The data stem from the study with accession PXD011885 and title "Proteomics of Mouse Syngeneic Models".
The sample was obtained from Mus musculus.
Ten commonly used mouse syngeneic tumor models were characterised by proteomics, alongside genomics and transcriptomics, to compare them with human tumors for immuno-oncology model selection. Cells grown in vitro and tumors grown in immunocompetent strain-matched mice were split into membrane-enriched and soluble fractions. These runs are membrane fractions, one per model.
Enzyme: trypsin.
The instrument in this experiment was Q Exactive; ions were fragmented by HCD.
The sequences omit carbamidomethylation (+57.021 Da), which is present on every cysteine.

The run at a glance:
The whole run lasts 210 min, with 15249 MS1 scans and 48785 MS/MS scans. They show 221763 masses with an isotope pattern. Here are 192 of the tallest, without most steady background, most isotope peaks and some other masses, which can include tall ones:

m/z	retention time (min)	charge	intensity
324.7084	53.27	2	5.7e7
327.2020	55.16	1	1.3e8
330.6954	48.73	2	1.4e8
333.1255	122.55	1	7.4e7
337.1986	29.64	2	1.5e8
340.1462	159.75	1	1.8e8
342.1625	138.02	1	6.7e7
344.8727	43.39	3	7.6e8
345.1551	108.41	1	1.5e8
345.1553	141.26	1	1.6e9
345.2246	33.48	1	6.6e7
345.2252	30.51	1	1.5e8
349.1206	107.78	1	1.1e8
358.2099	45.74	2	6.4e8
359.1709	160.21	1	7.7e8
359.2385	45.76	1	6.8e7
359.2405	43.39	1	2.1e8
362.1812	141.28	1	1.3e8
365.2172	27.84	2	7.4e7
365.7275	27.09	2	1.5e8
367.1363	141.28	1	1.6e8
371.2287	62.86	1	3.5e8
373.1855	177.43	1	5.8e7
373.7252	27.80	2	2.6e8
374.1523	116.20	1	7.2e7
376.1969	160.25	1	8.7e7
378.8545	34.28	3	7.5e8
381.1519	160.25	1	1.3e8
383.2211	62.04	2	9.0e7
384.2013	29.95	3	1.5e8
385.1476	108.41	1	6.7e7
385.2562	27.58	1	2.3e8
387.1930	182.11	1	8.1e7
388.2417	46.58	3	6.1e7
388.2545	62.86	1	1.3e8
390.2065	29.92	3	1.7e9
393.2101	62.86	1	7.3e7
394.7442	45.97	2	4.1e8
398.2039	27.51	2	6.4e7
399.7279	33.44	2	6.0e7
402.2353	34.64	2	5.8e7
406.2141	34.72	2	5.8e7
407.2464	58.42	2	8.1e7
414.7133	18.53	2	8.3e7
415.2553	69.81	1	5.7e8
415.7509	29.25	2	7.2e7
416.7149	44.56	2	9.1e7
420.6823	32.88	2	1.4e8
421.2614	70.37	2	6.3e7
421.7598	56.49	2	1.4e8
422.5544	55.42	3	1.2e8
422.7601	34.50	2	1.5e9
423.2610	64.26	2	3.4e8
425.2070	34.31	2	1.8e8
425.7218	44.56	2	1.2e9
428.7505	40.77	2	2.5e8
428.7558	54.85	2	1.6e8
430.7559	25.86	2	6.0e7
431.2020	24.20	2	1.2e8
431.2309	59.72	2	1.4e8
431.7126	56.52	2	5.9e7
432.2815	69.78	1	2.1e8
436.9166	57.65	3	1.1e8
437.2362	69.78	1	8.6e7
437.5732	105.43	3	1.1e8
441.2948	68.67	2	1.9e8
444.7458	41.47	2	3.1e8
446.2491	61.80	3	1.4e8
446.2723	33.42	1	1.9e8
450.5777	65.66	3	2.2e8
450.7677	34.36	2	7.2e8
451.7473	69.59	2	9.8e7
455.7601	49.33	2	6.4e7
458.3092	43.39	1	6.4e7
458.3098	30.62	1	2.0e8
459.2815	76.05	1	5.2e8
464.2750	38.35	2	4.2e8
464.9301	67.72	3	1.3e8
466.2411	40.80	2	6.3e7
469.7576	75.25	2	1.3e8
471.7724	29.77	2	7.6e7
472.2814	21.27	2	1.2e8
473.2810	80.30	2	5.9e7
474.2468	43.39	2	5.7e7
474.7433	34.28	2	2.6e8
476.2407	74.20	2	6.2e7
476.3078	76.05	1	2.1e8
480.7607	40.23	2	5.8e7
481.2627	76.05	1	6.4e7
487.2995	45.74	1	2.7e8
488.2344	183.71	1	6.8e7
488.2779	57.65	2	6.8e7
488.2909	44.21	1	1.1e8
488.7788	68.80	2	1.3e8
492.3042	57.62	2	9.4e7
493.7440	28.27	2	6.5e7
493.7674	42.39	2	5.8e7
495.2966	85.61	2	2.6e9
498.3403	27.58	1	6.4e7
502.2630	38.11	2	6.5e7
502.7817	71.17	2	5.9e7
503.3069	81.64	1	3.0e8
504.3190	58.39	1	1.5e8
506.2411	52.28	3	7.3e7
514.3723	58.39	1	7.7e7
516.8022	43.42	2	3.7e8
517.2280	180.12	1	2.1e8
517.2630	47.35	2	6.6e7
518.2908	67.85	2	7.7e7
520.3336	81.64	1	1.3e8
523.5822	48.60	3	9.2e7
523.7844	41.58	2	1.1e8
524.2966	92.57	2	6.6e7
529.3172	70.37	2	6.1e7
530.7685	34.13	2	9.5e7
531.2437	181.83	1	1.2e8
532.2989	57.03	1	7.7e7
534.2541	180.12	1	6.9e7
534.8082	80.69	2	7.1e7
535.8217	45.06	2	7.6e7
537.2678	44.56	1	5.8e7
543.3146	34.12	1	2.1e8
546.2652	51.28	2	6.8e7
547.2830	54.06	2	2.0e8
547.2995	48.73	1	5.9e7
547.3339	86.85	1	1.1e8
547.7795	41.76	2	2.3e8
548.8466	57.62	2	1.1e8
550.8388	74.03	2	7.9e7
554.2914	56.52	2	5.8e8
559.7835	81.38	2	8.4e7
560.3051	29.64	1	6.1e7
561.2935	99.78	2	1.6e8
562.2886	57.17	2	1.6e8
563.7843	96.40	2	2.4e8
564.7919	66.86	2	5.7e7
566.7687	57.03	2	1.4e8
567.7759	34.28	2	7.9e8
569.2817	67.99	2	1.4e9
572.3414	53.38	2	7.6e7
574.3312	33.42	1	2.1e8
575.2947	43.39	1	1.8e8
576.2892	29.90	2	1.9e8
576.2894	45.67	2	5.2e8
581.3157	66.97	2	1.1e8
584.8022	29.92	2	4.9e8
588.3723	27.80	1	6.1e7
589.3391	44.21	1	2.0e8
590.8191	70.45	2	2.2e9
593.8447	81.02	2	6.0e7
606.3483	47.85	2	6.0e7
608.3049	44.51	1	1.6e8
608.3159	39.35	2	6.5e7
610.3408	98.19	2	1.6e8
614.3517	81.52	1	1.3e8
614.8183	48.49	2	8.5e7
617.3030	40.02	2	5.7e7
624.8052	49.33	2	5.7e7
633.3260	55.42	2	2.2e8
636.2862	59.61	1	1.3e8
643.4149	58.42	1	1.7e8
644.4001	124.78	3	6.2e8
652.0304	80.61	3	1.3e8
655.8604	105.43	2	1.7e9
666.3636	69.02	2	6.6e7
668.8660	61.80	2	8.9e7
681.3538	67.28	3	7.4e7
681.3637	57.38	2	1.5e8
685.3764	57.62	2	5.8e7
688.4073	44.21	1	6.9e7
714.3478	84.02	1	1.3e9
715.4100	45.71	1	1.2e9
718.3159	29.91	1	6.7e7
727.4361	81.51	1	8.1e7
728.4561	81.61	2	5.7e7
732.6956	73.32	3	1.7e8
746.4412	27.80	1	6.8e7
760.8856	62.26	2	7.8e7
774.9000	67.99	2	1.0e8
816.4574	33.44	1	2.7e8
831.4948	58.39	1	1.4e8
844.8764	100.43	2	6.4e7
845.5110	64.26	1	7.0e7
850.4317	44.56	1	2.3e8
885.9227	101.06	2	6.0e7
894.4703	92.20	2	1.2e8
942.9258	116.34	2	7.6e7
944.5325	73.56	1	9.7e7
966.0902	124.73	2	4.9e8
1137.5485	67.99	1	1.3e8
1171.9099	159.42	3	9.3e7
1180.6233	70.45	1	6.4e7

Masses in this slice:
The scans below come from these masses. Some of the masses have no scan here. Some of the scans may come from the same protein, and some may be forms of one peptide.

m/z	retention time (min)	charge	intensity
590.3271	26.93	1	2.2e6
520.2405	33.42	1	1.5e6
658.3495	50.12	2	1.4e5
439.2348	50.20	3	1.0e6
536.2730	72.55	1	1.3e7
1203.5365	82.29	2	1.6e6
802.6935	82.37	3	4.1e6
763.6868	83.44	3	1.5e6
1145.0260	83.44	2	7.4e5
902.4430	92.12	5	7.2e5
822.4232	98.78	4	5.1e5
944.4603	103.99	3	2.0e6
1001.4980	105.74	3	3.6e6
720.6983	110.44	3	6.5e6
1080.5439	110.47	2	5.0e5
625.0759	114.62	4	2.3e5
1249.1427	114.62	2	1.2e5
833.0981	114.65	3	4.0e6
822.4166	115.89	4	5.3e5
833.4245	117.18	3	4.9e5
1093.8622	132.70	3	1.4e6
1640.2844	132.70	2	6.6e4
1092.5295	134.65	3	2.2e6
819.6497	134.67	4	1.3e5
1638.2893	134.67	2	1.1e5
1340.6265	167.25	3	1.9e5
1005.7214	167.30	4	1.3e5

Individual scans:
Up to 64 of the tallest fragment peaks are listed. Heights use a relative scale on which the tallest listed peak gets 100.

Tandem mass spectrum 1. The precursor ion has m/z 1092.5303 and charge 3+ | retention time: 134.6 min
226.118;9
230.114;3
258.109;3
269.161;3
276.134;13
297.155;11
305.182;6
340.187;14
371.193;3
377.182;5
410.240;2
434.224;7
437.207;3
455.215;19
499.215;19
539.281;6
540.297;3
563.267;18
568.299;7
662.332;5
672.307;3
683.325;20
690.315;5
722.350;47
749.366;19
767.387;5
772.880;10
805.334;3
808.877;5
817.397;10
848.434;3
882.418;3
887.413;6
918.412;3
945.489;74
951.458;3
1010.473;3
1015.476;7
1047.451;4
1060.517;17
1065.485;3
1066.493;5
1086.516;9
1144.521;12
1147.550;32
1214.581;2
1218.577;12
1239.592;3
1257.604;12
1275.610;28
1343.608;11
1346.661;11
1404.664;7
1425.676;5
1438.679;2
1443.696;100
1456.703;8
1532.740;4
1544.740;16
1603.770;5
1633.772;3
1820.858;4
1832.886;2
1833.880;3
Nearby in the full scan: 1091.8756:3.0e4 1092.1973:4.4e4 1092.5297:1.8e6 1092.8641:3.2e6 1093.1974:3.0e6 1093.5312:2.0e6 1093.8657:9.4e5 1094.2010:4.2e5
Labelled peaks: 1443.696 is y15, 945.489 is y9, 722.350 is y15^2, 1147.550 is y11, 1275.610 is y13, 683.325 is int(PLEDLD), 499.215 is int(PAGASD), 749.366 is y7, 455.215 is int(PLED), 563.267 is y5, 1060.517 is y10, 1544.740 is y16, 340.187 is int(PLE), 276.134 is int(FQ), 1218.577 is y12, 1257.604 is y13-H2O, 1343.608 is b12, 1346.661 is y14, 297.155 is b3, 772.880 is y16^2, 1086.516 is b10, 226.118 is int(QP), 1456.703 is b13, 568.299 is int(PLEDL), 434.224 is y4, 305.182 is y3, 539.281 is b5, 662.332 is y6, 1425.676 is y15-H2O, 377.182 is int(FQT), 767.387 is b7, 1603.770 is b14, 848.434 is y8, 1833.880 is b16 iso1, 230.114 is int(QT), 882.418 is b8, 258.109 is int(QE), 269.161 is a3, 371.193 is int(QEL), 410.240 is b4, 1438.679 is b13-H2O, 1214.581 is b11, 1832.886 is b16
Candidates: {"AQPLEDLDGFQELFQTPAGASDPVSVEESAK": 0.99}

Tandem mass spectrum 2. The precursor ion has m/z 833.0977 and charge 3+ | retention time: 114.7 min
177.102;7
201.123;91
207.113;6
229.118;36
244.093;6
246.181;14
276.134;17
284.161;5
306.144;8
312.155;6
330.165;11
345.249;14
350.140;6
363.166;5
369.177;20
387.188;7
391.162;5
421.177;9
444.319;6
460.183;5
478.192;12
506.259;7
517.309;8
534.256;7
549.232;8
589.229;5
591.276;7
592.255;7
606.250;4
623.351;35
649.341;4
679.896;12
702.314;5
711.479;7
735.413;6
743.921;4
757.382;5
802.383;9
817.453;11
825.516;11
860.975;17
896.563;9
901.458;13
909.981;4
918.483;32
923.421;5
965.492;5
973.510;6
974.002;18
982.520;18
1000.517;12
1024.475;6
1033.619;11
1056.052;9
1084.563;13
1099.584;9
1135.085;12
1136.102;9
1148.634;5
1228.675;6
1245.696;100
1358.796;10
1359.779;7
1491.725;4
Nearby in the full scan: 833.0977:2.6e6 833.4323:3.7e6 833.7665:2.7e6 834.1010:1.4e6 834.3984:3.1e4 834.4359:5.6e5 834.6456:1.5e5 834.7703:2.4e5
Labelled peaks: 1245.696 is y12, 201.123 is a2, 229.118 is b2, 623.351 is y12^2, 918.483 is y17^2, 369.177 is b4-H2O, 974.002 is y18-NH3^2, 982.520 is y18^2, 860.975 is y16^2, 276.134 is int(FQ), 246.181 is y2, 345.249 is y3, 1084.563 is y20^2, 679.896 is y13^2, 478.192 is int(FQDS), 1135.085 is y21^2, 825.516 is y8, 817.453 is y15^2, 330.165 is b3, 1033.619 is y10, 1358.796 is y13, 1056.052 is y19^2, 896.563 is y9, 517.309 is y10^2, 306.144 is int(TGF), 506.259 is a5, 711.479 is y7, 387.188 is b4, 534.256 is b5, 973.510 is y18-H2O^2, 1228.675 is y12-NH3, 735.413 is y14-NH3^2, 244.093 is int(QD), 444.319 is y4, 312.155 is b3-H2O, 363.166 is int(SFQ), 391.162 is int(FQD), 1148.634 is y11, 909.981 is y17-NH3^2, 743.921 is y14^2
Candidates: {"DITGFQDSFQIPDHANGPLVVVK": 0.99}

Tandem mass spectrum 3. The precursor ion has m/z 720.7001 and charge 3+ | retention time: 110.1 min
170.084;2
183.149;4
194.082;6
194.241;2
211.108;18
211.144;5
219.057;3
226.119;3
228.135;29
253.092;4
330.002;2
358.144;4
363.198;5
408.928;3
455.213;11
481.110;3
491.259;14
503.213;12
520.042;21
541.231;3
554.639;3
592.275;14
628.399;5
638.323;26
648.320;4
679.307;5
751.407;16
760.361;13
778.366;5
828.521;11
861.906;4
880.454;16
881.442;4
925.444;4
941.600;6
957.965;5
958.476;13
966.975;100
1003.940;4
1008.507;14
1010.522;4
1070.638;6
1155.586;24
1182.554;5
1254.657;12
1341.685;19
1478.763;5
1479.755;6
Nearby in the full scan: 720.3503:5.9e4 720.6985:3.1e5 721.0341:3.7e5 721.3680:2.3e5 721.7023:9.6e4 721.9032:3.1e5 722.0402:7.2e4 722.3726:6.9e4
Labelled peaks: 966.975 is y16^2, 228.135 is b2, 638.323 is y5, 1155.586 is y9, 1341.685 is y11, 211.108 is b2-NH3, 751.407 is y6, 880.454 is y7, 1008.507 is y8, 592.275 is int(PLEDH), 491.259 is y4, 958.476 is y16-NH3^2, 1254.657 is y10, 455.213 is int(PLED), 1479.755 is y12 iso1, 1478.763 is y12, 363.198 is y3, 679.307 is int(PLEDHS), 957.965 is y16-H2O^2, 211.144 is int(PL), 861.906 is y14^2, 253.092 is int(DH), 183.149 is int(PL-CO), 226.119 is int(QP)
Candidates: {"VQPLEDHSVFQELFQTSR": 0.99}

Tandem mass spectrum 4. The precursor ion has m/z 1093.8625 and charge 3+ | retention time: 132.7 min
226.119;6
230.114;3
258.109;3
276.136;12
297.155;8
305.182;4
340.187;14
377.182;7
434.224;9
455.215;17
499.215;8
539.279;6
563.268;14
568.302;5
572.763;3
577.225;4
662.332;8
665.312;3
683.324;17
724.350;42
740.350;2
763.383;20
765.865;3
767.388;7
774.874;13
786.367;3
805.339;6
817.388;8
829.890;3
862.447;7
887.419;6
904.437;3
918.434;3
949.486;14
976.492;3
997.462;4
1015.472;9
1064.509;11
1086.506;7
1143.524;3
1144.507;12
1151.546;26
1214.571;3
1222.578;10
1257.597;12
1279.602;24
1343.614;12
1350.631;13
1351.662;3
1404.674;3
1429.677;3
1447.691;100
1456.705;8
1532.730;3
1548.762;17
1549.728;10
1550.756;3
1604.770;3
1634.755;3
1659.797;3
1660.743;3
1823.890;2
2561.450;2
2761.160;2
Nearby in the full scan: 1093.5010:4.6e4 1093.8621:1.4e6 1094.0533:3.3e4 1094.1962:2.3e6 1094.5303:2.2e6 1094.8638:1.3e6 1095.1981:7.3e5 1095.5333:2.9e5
Labelled peaks: 1447.691 is y15, 724.350 is y15^2, 1151.546 is y11, 1279.602 is y13, 763.383 is y7, 1548.762 is y16, 683.324 is int(PLEDLD), 455.215 is int(PLED), 563.268 is y5, 949.486 is y9, 340.187 is int(PLE), 1350.631 is y14, 774.874 is y16^2, 1343.614 is b12, 276.136 is int(FQ), 1064.509 is y10, 1222.578 is y12, 434.224 is y4, 297.155 is b3, 662.332 is y6, 499.215 is int(PAGASD), 1456.705 is b13, 1086.506 is b10, 862.447 is y8, 767.388 is b7, 377.182 is int(FQT), 226.119 is int(QP), 539.279 is b5, 568.302 is int(PLEDL), 305.182 is y3, 1429.677 is y15-H2O, 1659.797 is y17-NH3, 230.114 is int(QT), 1214.571 is b11, 1604.770 is y30^2, 829.890 is y17-H2O^2, 765.865 is y16-H2O^2, 258.109 is int(QE), 1823.890 is y18
Candidates: {"AQPLEDLDGFQELFQTPAGASDSVTVEESAK": 0.99}

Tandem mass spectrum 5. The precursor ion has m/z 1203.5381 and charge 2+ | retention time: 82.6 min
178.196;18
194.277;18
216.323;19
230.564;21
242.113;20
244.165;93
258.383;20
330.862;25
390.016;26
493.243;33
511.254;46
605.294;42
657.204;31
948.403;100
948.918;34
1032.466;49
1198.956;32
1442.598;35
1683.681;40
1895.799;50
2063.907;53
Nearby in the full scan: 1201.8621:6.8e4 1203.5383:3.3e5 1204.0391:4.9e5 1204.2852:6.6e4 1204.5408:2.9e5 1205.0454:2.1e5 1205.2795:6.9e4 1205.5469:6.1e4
Labelled peaks: 948.403 is y16^2, 244.165 is y2, 2063.907 is y18, 1895.799 is y16, 1032.466 is y18^2, 511.254 is b6, 605.294 is y5, 1442.598 is y12, 493.243 is b6-H2O, 242.113 is b3
Candidates: {"SPGTPAPVQEENDCTAFMETPK": 0.90}

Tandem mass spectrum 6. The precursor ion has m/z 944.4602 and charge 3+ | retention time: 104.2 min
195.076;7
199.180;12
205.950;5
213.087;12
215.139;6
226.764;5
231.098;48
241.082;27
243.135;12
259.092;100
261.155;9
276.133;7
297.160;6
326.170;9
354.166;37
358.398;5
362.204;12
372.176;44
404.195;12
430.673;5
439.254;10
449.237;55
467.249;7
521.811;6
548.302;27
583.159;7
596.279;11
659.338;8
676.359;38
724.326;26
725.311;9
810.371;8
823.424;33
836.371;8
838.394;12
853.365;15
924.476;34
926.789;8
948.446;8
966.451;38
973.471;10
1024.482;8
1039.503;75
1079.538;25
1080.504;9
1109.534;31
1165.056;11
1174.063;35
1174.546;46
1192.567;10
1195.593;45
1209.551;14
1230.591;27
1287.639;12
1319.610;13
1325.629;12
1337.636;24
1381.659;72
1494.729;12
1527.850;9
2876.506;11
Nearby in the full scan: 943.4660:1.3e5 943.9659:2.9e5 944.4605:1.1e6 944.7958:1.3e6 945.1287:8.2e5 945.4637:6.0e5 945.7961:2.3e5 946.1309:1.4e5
Labelled peaks: 259.092 is b2, 1039.503 is y9, 1381.659 is y13, 449.237 is y4, 231.098 is a2, 1195.593 is y11, 372.176 is b3, 676.359 is y6, 354.166 is b3-H2O, 1174.063 is y21^2, 924.476 is y8, 823.424 is y7, 1109.534 is y20^2, 1230.591 is y22^2, 241.082 is b2-H2O, 548.302 is y5, 1337.636 is b11, 1209.551 is b10, 1319.610 is b11-H2O, 1494.729 is y14, 362.204 is y3, 243.135 is int(EL), 838.394 is b15-H2O^2, 596.279 is b10-H2O^2, 1165.056 is y21-H2O^2, 261.155 is y2, 810.371 is b14-NH3^2, 659.338 is y6-NH3, 467.249 is b4-H2O, 276.133 is int(FQ), 215.139 is int(EL-CO)
Candidates: {"EELLESEEHLQLGEGVDTFQVSTNK": 0.99}

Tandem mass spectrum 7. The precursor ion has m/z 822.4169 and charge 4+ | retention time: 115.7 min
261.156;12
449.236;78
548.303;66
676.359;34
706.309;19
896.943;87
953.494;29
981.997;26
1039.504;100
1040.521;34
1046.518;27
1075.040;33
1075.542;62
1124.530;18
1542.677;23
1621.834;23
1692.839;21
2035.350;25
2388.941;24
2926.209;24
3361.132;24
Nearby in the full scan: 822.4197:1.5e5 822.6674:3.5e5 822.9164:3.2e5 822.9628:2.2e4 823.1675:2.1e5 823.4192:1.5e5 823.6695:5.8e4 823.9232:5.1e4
Compared with scan 6, the neutral mass is about 455.28 Da heavier. Recurring here: scan 6's y2, y4, y5, y6 and y9.
Labelled peaks: 1039.504 is y9, 896.943 is b15^2, 449.236 is y4, 548.303 is y5, 1075.542 is b19^2 iso1, 676.359 is y6, 1075.040 is b19^2, 953.494 is b16^2, 1046.518 is b18^2, 981.997 is b17^2, 261.156 is y2
Candidates: {"IDVKEELLESEEHLQLGEGVDTFQVSTNK": 0.90}

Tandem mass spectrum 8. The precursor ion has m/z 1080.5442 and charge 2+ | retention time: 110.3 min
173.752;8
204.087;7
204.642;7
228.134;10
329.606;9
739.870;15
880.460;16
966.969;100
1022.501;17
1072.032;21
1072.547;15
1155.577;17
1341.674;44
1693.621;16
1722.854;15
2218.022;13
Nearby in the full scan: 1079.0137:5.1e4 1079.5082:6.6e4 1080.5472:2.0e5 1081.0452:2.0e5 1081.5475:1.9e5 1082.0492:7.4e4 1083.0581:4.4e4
Same neutral mass as scan 3, in a different charge state and at about the same time. Recurring here: that scan's b2, y7, y9, y11 and y16^2.
Labelled peaks: 966.969 is y16^2, 1341.674 is y11, 1072.032 is p-NH3^2, 1022.501 is y17-NH3^2, 1155.577 is y9, 880.460 is y7, 739.870 is y12^2, 228.134 is b2
Candidates: {"VQPLEDHSVFQELFQTSR": 0.90}

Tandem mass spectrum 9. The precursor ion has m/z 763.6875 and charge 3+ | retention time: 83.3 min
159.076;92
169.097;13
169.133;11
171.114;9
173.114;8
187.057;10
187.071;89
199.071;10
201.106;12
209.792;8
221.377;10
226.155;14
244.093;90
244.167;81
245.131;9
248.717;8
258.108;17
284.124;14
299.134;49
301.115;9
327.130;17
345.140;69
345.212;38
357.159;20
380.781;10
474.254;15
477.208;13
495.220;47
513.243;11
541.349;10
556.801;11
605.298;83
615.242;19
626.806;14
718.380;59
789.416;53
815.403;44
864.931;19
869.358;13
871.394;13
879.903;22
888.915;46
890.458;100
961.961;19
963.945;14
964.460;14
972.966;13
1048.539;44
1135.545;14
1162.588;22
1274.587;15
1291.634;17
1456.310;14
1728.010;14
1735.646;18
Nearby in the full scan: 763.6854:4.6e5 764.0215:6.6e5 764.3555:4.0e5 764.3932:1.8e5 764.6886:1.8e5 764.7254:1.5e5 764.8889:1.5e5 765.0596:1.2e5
Labelled peaks: 890.458 is y8, 159.076 is a2, 244.093 is b3, 187.071 is b2, 605.298 is y5, 244.167 is y2, 345.140 is b4, 718.380 is y6, 789.416 is y7, 495.220 is b6-H2O, 888.915 is y16^2, 1048.539 is y10, 345.212 is y3, 1162.588 is y11, 879.903 is y16-H2O^2, 357.159 is int(PMQ), 615.242 is int(PMQEE), 327.130 is b4-H2O, 258.108 is int(QE), 1291.634 is y12, 1274.587 is y12-NH3, 474.254 is y4, 226.155 is y2-H2O, 963.945 is y18-H2O^2, 964.460 is y18-NH3^2, 972.966 is y18^2, 169.097 is int(PA), 245.131 is int(IM), 301.115 is int(ENG), 173.114 is y3^2
Candidates: {"DAGTPAPMQEENGTTAIMETPK": 0.99}

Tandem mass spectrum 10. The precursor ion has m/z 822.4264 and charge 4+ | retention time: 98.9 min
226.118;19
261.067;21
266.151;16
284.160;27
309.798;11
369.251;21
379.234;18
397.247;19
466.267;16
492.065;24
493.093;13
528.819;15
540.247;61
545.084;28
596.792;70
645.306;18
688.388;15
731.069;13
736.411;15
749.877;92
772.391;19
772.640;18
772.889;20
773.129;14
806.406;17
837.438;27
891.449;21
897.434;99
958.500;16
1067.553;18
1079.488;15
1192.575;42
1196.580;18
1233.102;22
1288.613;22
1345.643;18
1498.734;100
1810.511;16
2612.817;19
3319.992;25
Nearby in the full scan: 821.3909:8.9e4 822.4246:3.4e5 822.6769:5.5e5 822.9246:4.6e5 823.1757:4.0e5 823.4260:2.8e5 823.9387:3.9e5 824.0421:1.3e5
Labelled peaks: 1498.734 is y14, 897.434 is y25^3, 749.877 is y14^2, 284.160 is int(SPV), 1233.102 is y23^2, 1288.613 is y12, 369.251 is a4, 772.889 is y29^4 iso2, 397.247 is b4, 772.391 is y29^4, 1345.643 is y25^2, 772.640 is y29^4 iso1, 379.234 is b4-H2O, 806.406 is y15^2, 266.151 is int(SPV-H2O), 466.267 is b5-H2O
Candidates: {"ISPVSLPQCATGEVVHIPIGPEDDTENKGVK": 0.60}

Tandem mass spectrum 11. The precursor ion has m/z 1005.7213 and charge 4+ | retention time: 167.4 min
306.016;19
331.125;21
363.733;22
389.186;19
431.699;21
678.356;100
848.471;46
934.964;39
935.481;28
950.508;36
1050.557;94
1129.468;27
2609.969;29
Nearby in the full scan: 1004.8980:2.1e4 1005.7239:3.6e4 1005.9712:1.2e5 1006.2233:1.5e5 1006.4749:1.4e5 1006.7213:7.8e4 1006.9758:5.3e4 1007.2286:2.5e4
Labelled peaks: 678.356 is y6, 1050.557 is y10, 848.471 is y8, 331.125 is b3
Candidates: {"DNTPCLEDLNGFQELFQMPGYANDSLTTGISTMLAR": 0.60}

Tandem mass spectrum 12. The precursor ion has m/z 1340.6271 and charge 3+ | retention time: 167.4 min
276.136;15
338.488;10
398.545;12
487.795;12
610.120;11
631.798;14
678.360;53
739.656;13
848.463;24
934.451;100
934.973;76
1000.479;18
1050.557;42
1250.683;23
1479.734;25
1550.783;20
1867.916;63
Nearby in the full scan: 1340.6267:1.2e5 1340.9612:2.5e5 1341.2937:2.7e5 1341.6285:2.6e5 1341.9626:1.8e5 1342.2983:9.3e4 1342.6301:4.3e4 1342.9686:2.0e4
Labelled peaks: 934.451 is y18^2, 1867.916 is y18, 678.360 is y6, 1050.557 is y10, 1479.734 is y14, 848.463 is y8, 1250.683 is y12, 1550.783 is y15, 276.136 is int(FQ)
Candidates: {"DNTPCLEDLNGFQELFQMPGYANDSLTTGISTMLAR": 0.60}

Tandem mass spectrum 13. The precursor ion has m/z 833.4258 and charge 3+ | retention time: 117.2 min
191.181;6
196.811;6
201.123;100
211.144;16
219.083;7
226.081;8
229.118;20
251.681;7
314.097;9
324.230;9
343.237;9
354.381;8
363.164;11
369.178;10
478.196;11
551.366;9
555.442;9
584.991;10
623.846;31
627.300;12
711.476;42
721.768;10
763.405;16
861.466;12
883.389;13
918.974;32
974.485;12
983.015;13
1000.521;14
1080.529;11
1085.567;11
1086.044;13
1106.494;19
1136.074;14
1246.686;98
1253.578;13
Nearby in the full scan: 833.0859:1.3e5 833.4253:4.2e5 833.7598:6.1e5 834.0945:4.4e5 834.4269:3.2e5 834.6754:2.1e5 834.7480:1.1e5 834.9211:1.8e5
Compared with scan 2, this peptide measures about 0.98 Da heavier. The peaks in common include that scan's b2 and y7. Moved by the same mass, divided by the ion's charge: that scan's y12 to 1246.686, y12^2 to 623.846, y16^2 to 861.466, y17^2 to 918.974, y18^2 to 983.015.
Labelled peaks: 201.123 is a2, 1246.686 is y12, 711.476 is y7, 918.974 is y17^2, 623.846 is y12^2, 229.118 is b2, 211.144 is int(IP), 983.015 is y18^2, 974.485 is y18-NH3^2, 861.466 is y16^2, 478.196 is int(FQDS), 363.164 is int(SFQ), 369.178 is b4-H2O
Candidates: {"DITGFQDSFQIPDHAN[Deamidated]GPLVVVK": 0.85}

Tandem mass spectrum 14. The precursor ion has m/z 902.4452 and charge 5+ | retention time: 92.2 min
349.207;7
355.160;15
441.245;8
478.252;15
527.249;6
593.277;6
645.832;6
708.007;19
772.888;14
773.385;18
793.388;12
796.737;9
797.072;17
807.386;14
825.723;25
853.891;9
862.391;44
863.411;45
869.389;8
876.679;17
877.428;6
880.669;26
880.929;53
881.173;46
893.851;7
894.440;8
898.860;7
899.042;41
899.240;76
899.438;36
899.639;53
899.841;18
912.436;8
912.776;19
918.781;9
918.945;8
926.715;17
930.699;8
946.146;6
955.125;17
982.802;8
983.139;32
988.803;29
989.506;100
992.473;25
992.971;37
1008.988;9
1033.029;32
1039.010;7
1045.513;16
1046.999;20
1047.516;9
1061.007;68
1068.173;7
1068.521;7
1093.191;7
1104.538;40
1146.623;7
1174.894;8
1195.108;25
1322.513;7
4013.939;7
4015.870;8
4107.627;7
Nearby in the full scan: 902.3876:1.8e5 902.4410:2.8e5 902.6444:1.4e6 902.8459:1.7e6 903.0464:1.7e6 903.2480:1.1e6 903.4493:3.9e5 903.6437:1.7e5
Labelled peaks: 989.506 is y9, 899.240 is p-NH3^5 iso1, 1061.007 is b18^2, 899.639 is p-NH3^5 iso3, 863.411 is b22^3, 862.391 is b15^2, 899.042 is p-NH3^5, 1104.538 is y10, 992.971 is b17^2 iso1, 899.438 is p-NH3^5 iso2, 988.803 is b25^3, 992.473 is b17^2, 825.723 is b21^3, 912.776 is b23^3 iso1, 773.385 is y15^2 iso1, 797.072 is y22^3 iso1, 955.125 is b24^3, 355.160 is int(PQE), 478.252 is y4, 772.888 is y15^2, 807.386 is b7, 793.388 is y7, 796.737 is y22^3, 853.891 is b15-NH3^2, 918.945 is b16^2, 912.436 is b23^3, 441.245 is int(PASGK), 349.207 is y3, 4013.939 is b36-NH3, 593.277 is y5
Candidates: {"RQQGAHEERPQFSGDLFHPQELFQTPASGKDPVTVDETTK": 0.90}

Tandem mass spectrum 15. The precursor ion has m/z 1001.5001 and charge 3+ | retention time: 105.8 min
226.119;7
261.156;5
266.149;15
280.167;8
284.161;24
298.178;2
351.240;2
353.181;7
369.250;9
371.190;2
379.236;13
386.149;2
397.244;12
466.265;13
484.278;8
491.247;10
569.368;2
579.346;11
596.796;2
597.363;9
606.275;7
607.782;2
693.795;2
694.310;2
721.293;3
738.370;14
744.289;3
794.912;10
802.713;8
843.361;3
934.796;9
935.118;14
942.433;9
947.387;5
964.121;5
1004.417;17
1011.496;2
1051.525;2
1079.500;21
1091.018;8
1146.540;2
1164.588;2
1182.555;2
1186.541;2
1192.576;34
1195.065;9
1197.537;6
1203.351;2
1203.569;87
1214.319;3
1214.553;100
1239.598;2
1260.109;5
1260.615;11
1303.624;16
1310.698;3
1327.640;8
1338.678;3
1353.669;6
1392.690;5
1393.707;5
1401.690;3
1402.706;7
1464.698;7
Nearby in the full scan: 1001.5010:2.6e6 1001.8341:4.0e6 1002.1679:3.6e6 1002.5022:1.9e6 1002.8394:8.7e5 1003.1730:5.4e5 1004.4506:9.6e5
Labelled peaks: 1214.553 is y11, 1203.569 is y22^2, 284.161 is int(SPV), 1004.417 is y9, 1303.624 is y24^2, 266.149 is int(SPV-H2O), 466.265 is b5-H2O, 379.236 is b4-H2O, 397.244 is b4, 1260.615 is y23^2 iso1, 579.346 is b6-H2O, 491.247 is y4, 934.796 is y26^3, 369.250 is a4, 597.363 is b6, 1195.065 is y22-NH3^2, 1327.640 is y12, 280.167 is b3-H2O, 484.278 is b5, 1091.018 is y20^2, 606.275 is y5, 1464.698 is y13, 226.119 is int(PQ), 1197.537 is y11-NH3, 1260.109 is y23^2, 947.387 is y8, 1392.690 is y26-H2O^2, 261.156 is y2, 721.293 is y6, 1401.690 is y26^2, 371.190 is int(SPVS), 386.149 is int(PQC), 1146.540 is y21-NH3^2, 298.178 is b3, 569.368 is a6, 607.782 is y11^2
Candidates: {"ISPVSLPQCATGEVVHIPIGPEDDTENK": 0.99}

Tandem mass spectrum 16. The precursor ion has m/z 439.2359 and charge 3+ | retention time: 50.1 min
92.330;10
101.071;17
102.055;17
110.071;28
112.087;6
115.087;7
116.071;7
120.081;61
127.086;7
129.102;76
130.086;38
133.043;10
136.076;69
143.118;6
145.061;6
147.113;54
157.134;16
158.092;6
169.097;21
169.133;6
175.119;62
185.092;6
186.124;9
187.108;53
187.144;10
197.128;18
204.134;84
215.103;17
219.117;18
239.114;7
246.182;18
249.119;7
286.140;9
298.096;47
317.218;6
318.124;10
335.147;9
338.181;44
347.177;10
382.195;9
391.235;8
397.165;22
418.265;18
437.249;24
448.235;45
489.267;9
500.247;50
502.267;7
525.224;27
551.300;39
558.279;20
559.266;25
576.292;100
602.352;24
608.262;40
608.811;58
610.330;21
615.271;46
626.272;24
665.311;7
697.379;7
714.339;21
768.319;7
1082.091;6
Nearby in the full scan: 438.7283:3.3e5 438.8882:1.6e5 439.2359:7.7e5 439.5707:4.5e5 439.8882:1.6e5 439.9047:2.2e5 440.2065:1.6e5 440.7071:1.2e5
Labelled peaks: 576.292 is b11-H2O^2, 204.134 is y2, 129.102 is y1-H2O, 608.811 is y11^2, 147.113 is y1, 187.108 is a2, 500.247 is int(DVRE), 551.300 is y10^2, 130.086 is y1-NH3, 602.352 is y6, 714.339 is b6, 418.265 is y4, 102.055 is imm. E, 215.103 is b2, 186.124 is y2-H2O, 286.140 is int(PST), 112.087 is imm. R-NH3, 317.218 is y3
Candidates: {"VDVREDPSTLGK": 0.99}

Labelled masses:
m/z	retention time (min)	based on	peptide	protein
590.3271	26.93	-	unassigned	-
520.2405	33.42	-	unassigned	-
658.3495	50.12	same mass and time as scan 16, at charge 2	VDVREDPSTLGK	Mki67
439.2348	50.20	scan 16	VDVREDPSTLGK	Mki67
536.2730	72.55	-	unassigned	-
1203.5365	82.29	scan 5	SPGTPAPVQEENDCTAFMETPK	Mki67
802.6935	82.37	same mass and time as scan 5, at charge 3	SPGTPAPVQEENDCTAFMETPK	Mki67
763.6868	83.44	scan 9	DAGTPAPMQEENGTTAIMETPK	Mki67
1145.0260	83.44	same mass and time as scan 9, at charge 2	DAGTPAPMQEENGTTAIMETPK	Mki67
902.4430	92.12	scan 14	RQQGAHEERPQFSGDLFHPQELFQTPASGKDPVTVDETTK	Mki67
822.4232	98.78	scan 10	ISPVSLPQCATGEVVHIPIGPEDDTENKGVK (uncertain)	Mki67, if the peptide is right
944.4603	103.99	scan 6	EELLESEEHLQLGEGVDTFQVSTNK	Mki67
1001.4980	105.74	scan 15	ISPVSLPQCATGEVVHIPIGPEDDTENK	Mki67
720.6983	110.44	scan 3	VQPLEDHSVFQELFQTSR	Mki67
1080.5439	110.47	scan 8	VQPLEDHSVFQELFQTSR	Mki67
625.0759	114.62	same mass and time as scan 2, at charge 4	DITGFQDSFQIPDHANGPLVVVK	Mki67
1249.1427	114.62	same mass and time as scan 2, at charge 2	DITGFQDSFQIPDHANGPLVVVK	Mki67
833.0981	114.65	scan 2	DITGFQDSFQIPDHANGPLVVVK	Mki67
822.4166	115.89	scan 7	IDVKEELLESEEHLQLGEGVDTFQVSTNK	Mki67
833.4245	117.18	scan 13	DITGFQDSFQIPDHAN[Deamidated]GPLVVVK	Mki67
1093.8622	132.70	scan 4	AQPLEDLDGFQELFQTPAGASDSVTVEESAK	Mki67
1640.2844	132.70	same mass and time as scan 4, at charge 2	AQPLEDLDGFQELFQTPAGASDSVTVEESAK	Mki67
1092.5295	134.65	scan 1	AQPLEDLDGFQELFQTPAGASDPVSVEESAK	Mki67
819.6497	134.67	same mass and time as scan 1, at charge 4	AQPLEDLDGFQELFQTPAGASDPVSVEESAK	Mki67
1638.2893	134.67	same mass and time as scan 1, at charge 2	AQPLEDLDGFQELFQTPAGASDPVSVEESAK	Mki67
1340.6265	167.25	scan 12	DNTPCLEDLNGFQELFQMPGYANDSLTTGISTMLAR (uncertain)	Mki67, if the peptide is right
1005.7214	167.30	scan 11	DNTPCLEDLNGFQELFQMPGYANDSLTTGISTMLAR (uncertain)	Mki67, if the peptide is right

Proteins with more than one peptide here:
- Scans 1, 2, 3, 4, 5, 6, 7, 8, 9, 13, 14, 15 and 16: 11 peptides of Proliferation marker protein Ki-67 (Mki67, E9PVX6). These scans cover residues 1439-1461, 1492-1520, 1669-1686, 1733-1760, 1781-1820, 1865-1886, 1909-1939, 2103-2124, 2147-2177 and 2205-2216 of its 3177 residues. Scans 10, 11 and 12 may belong here too.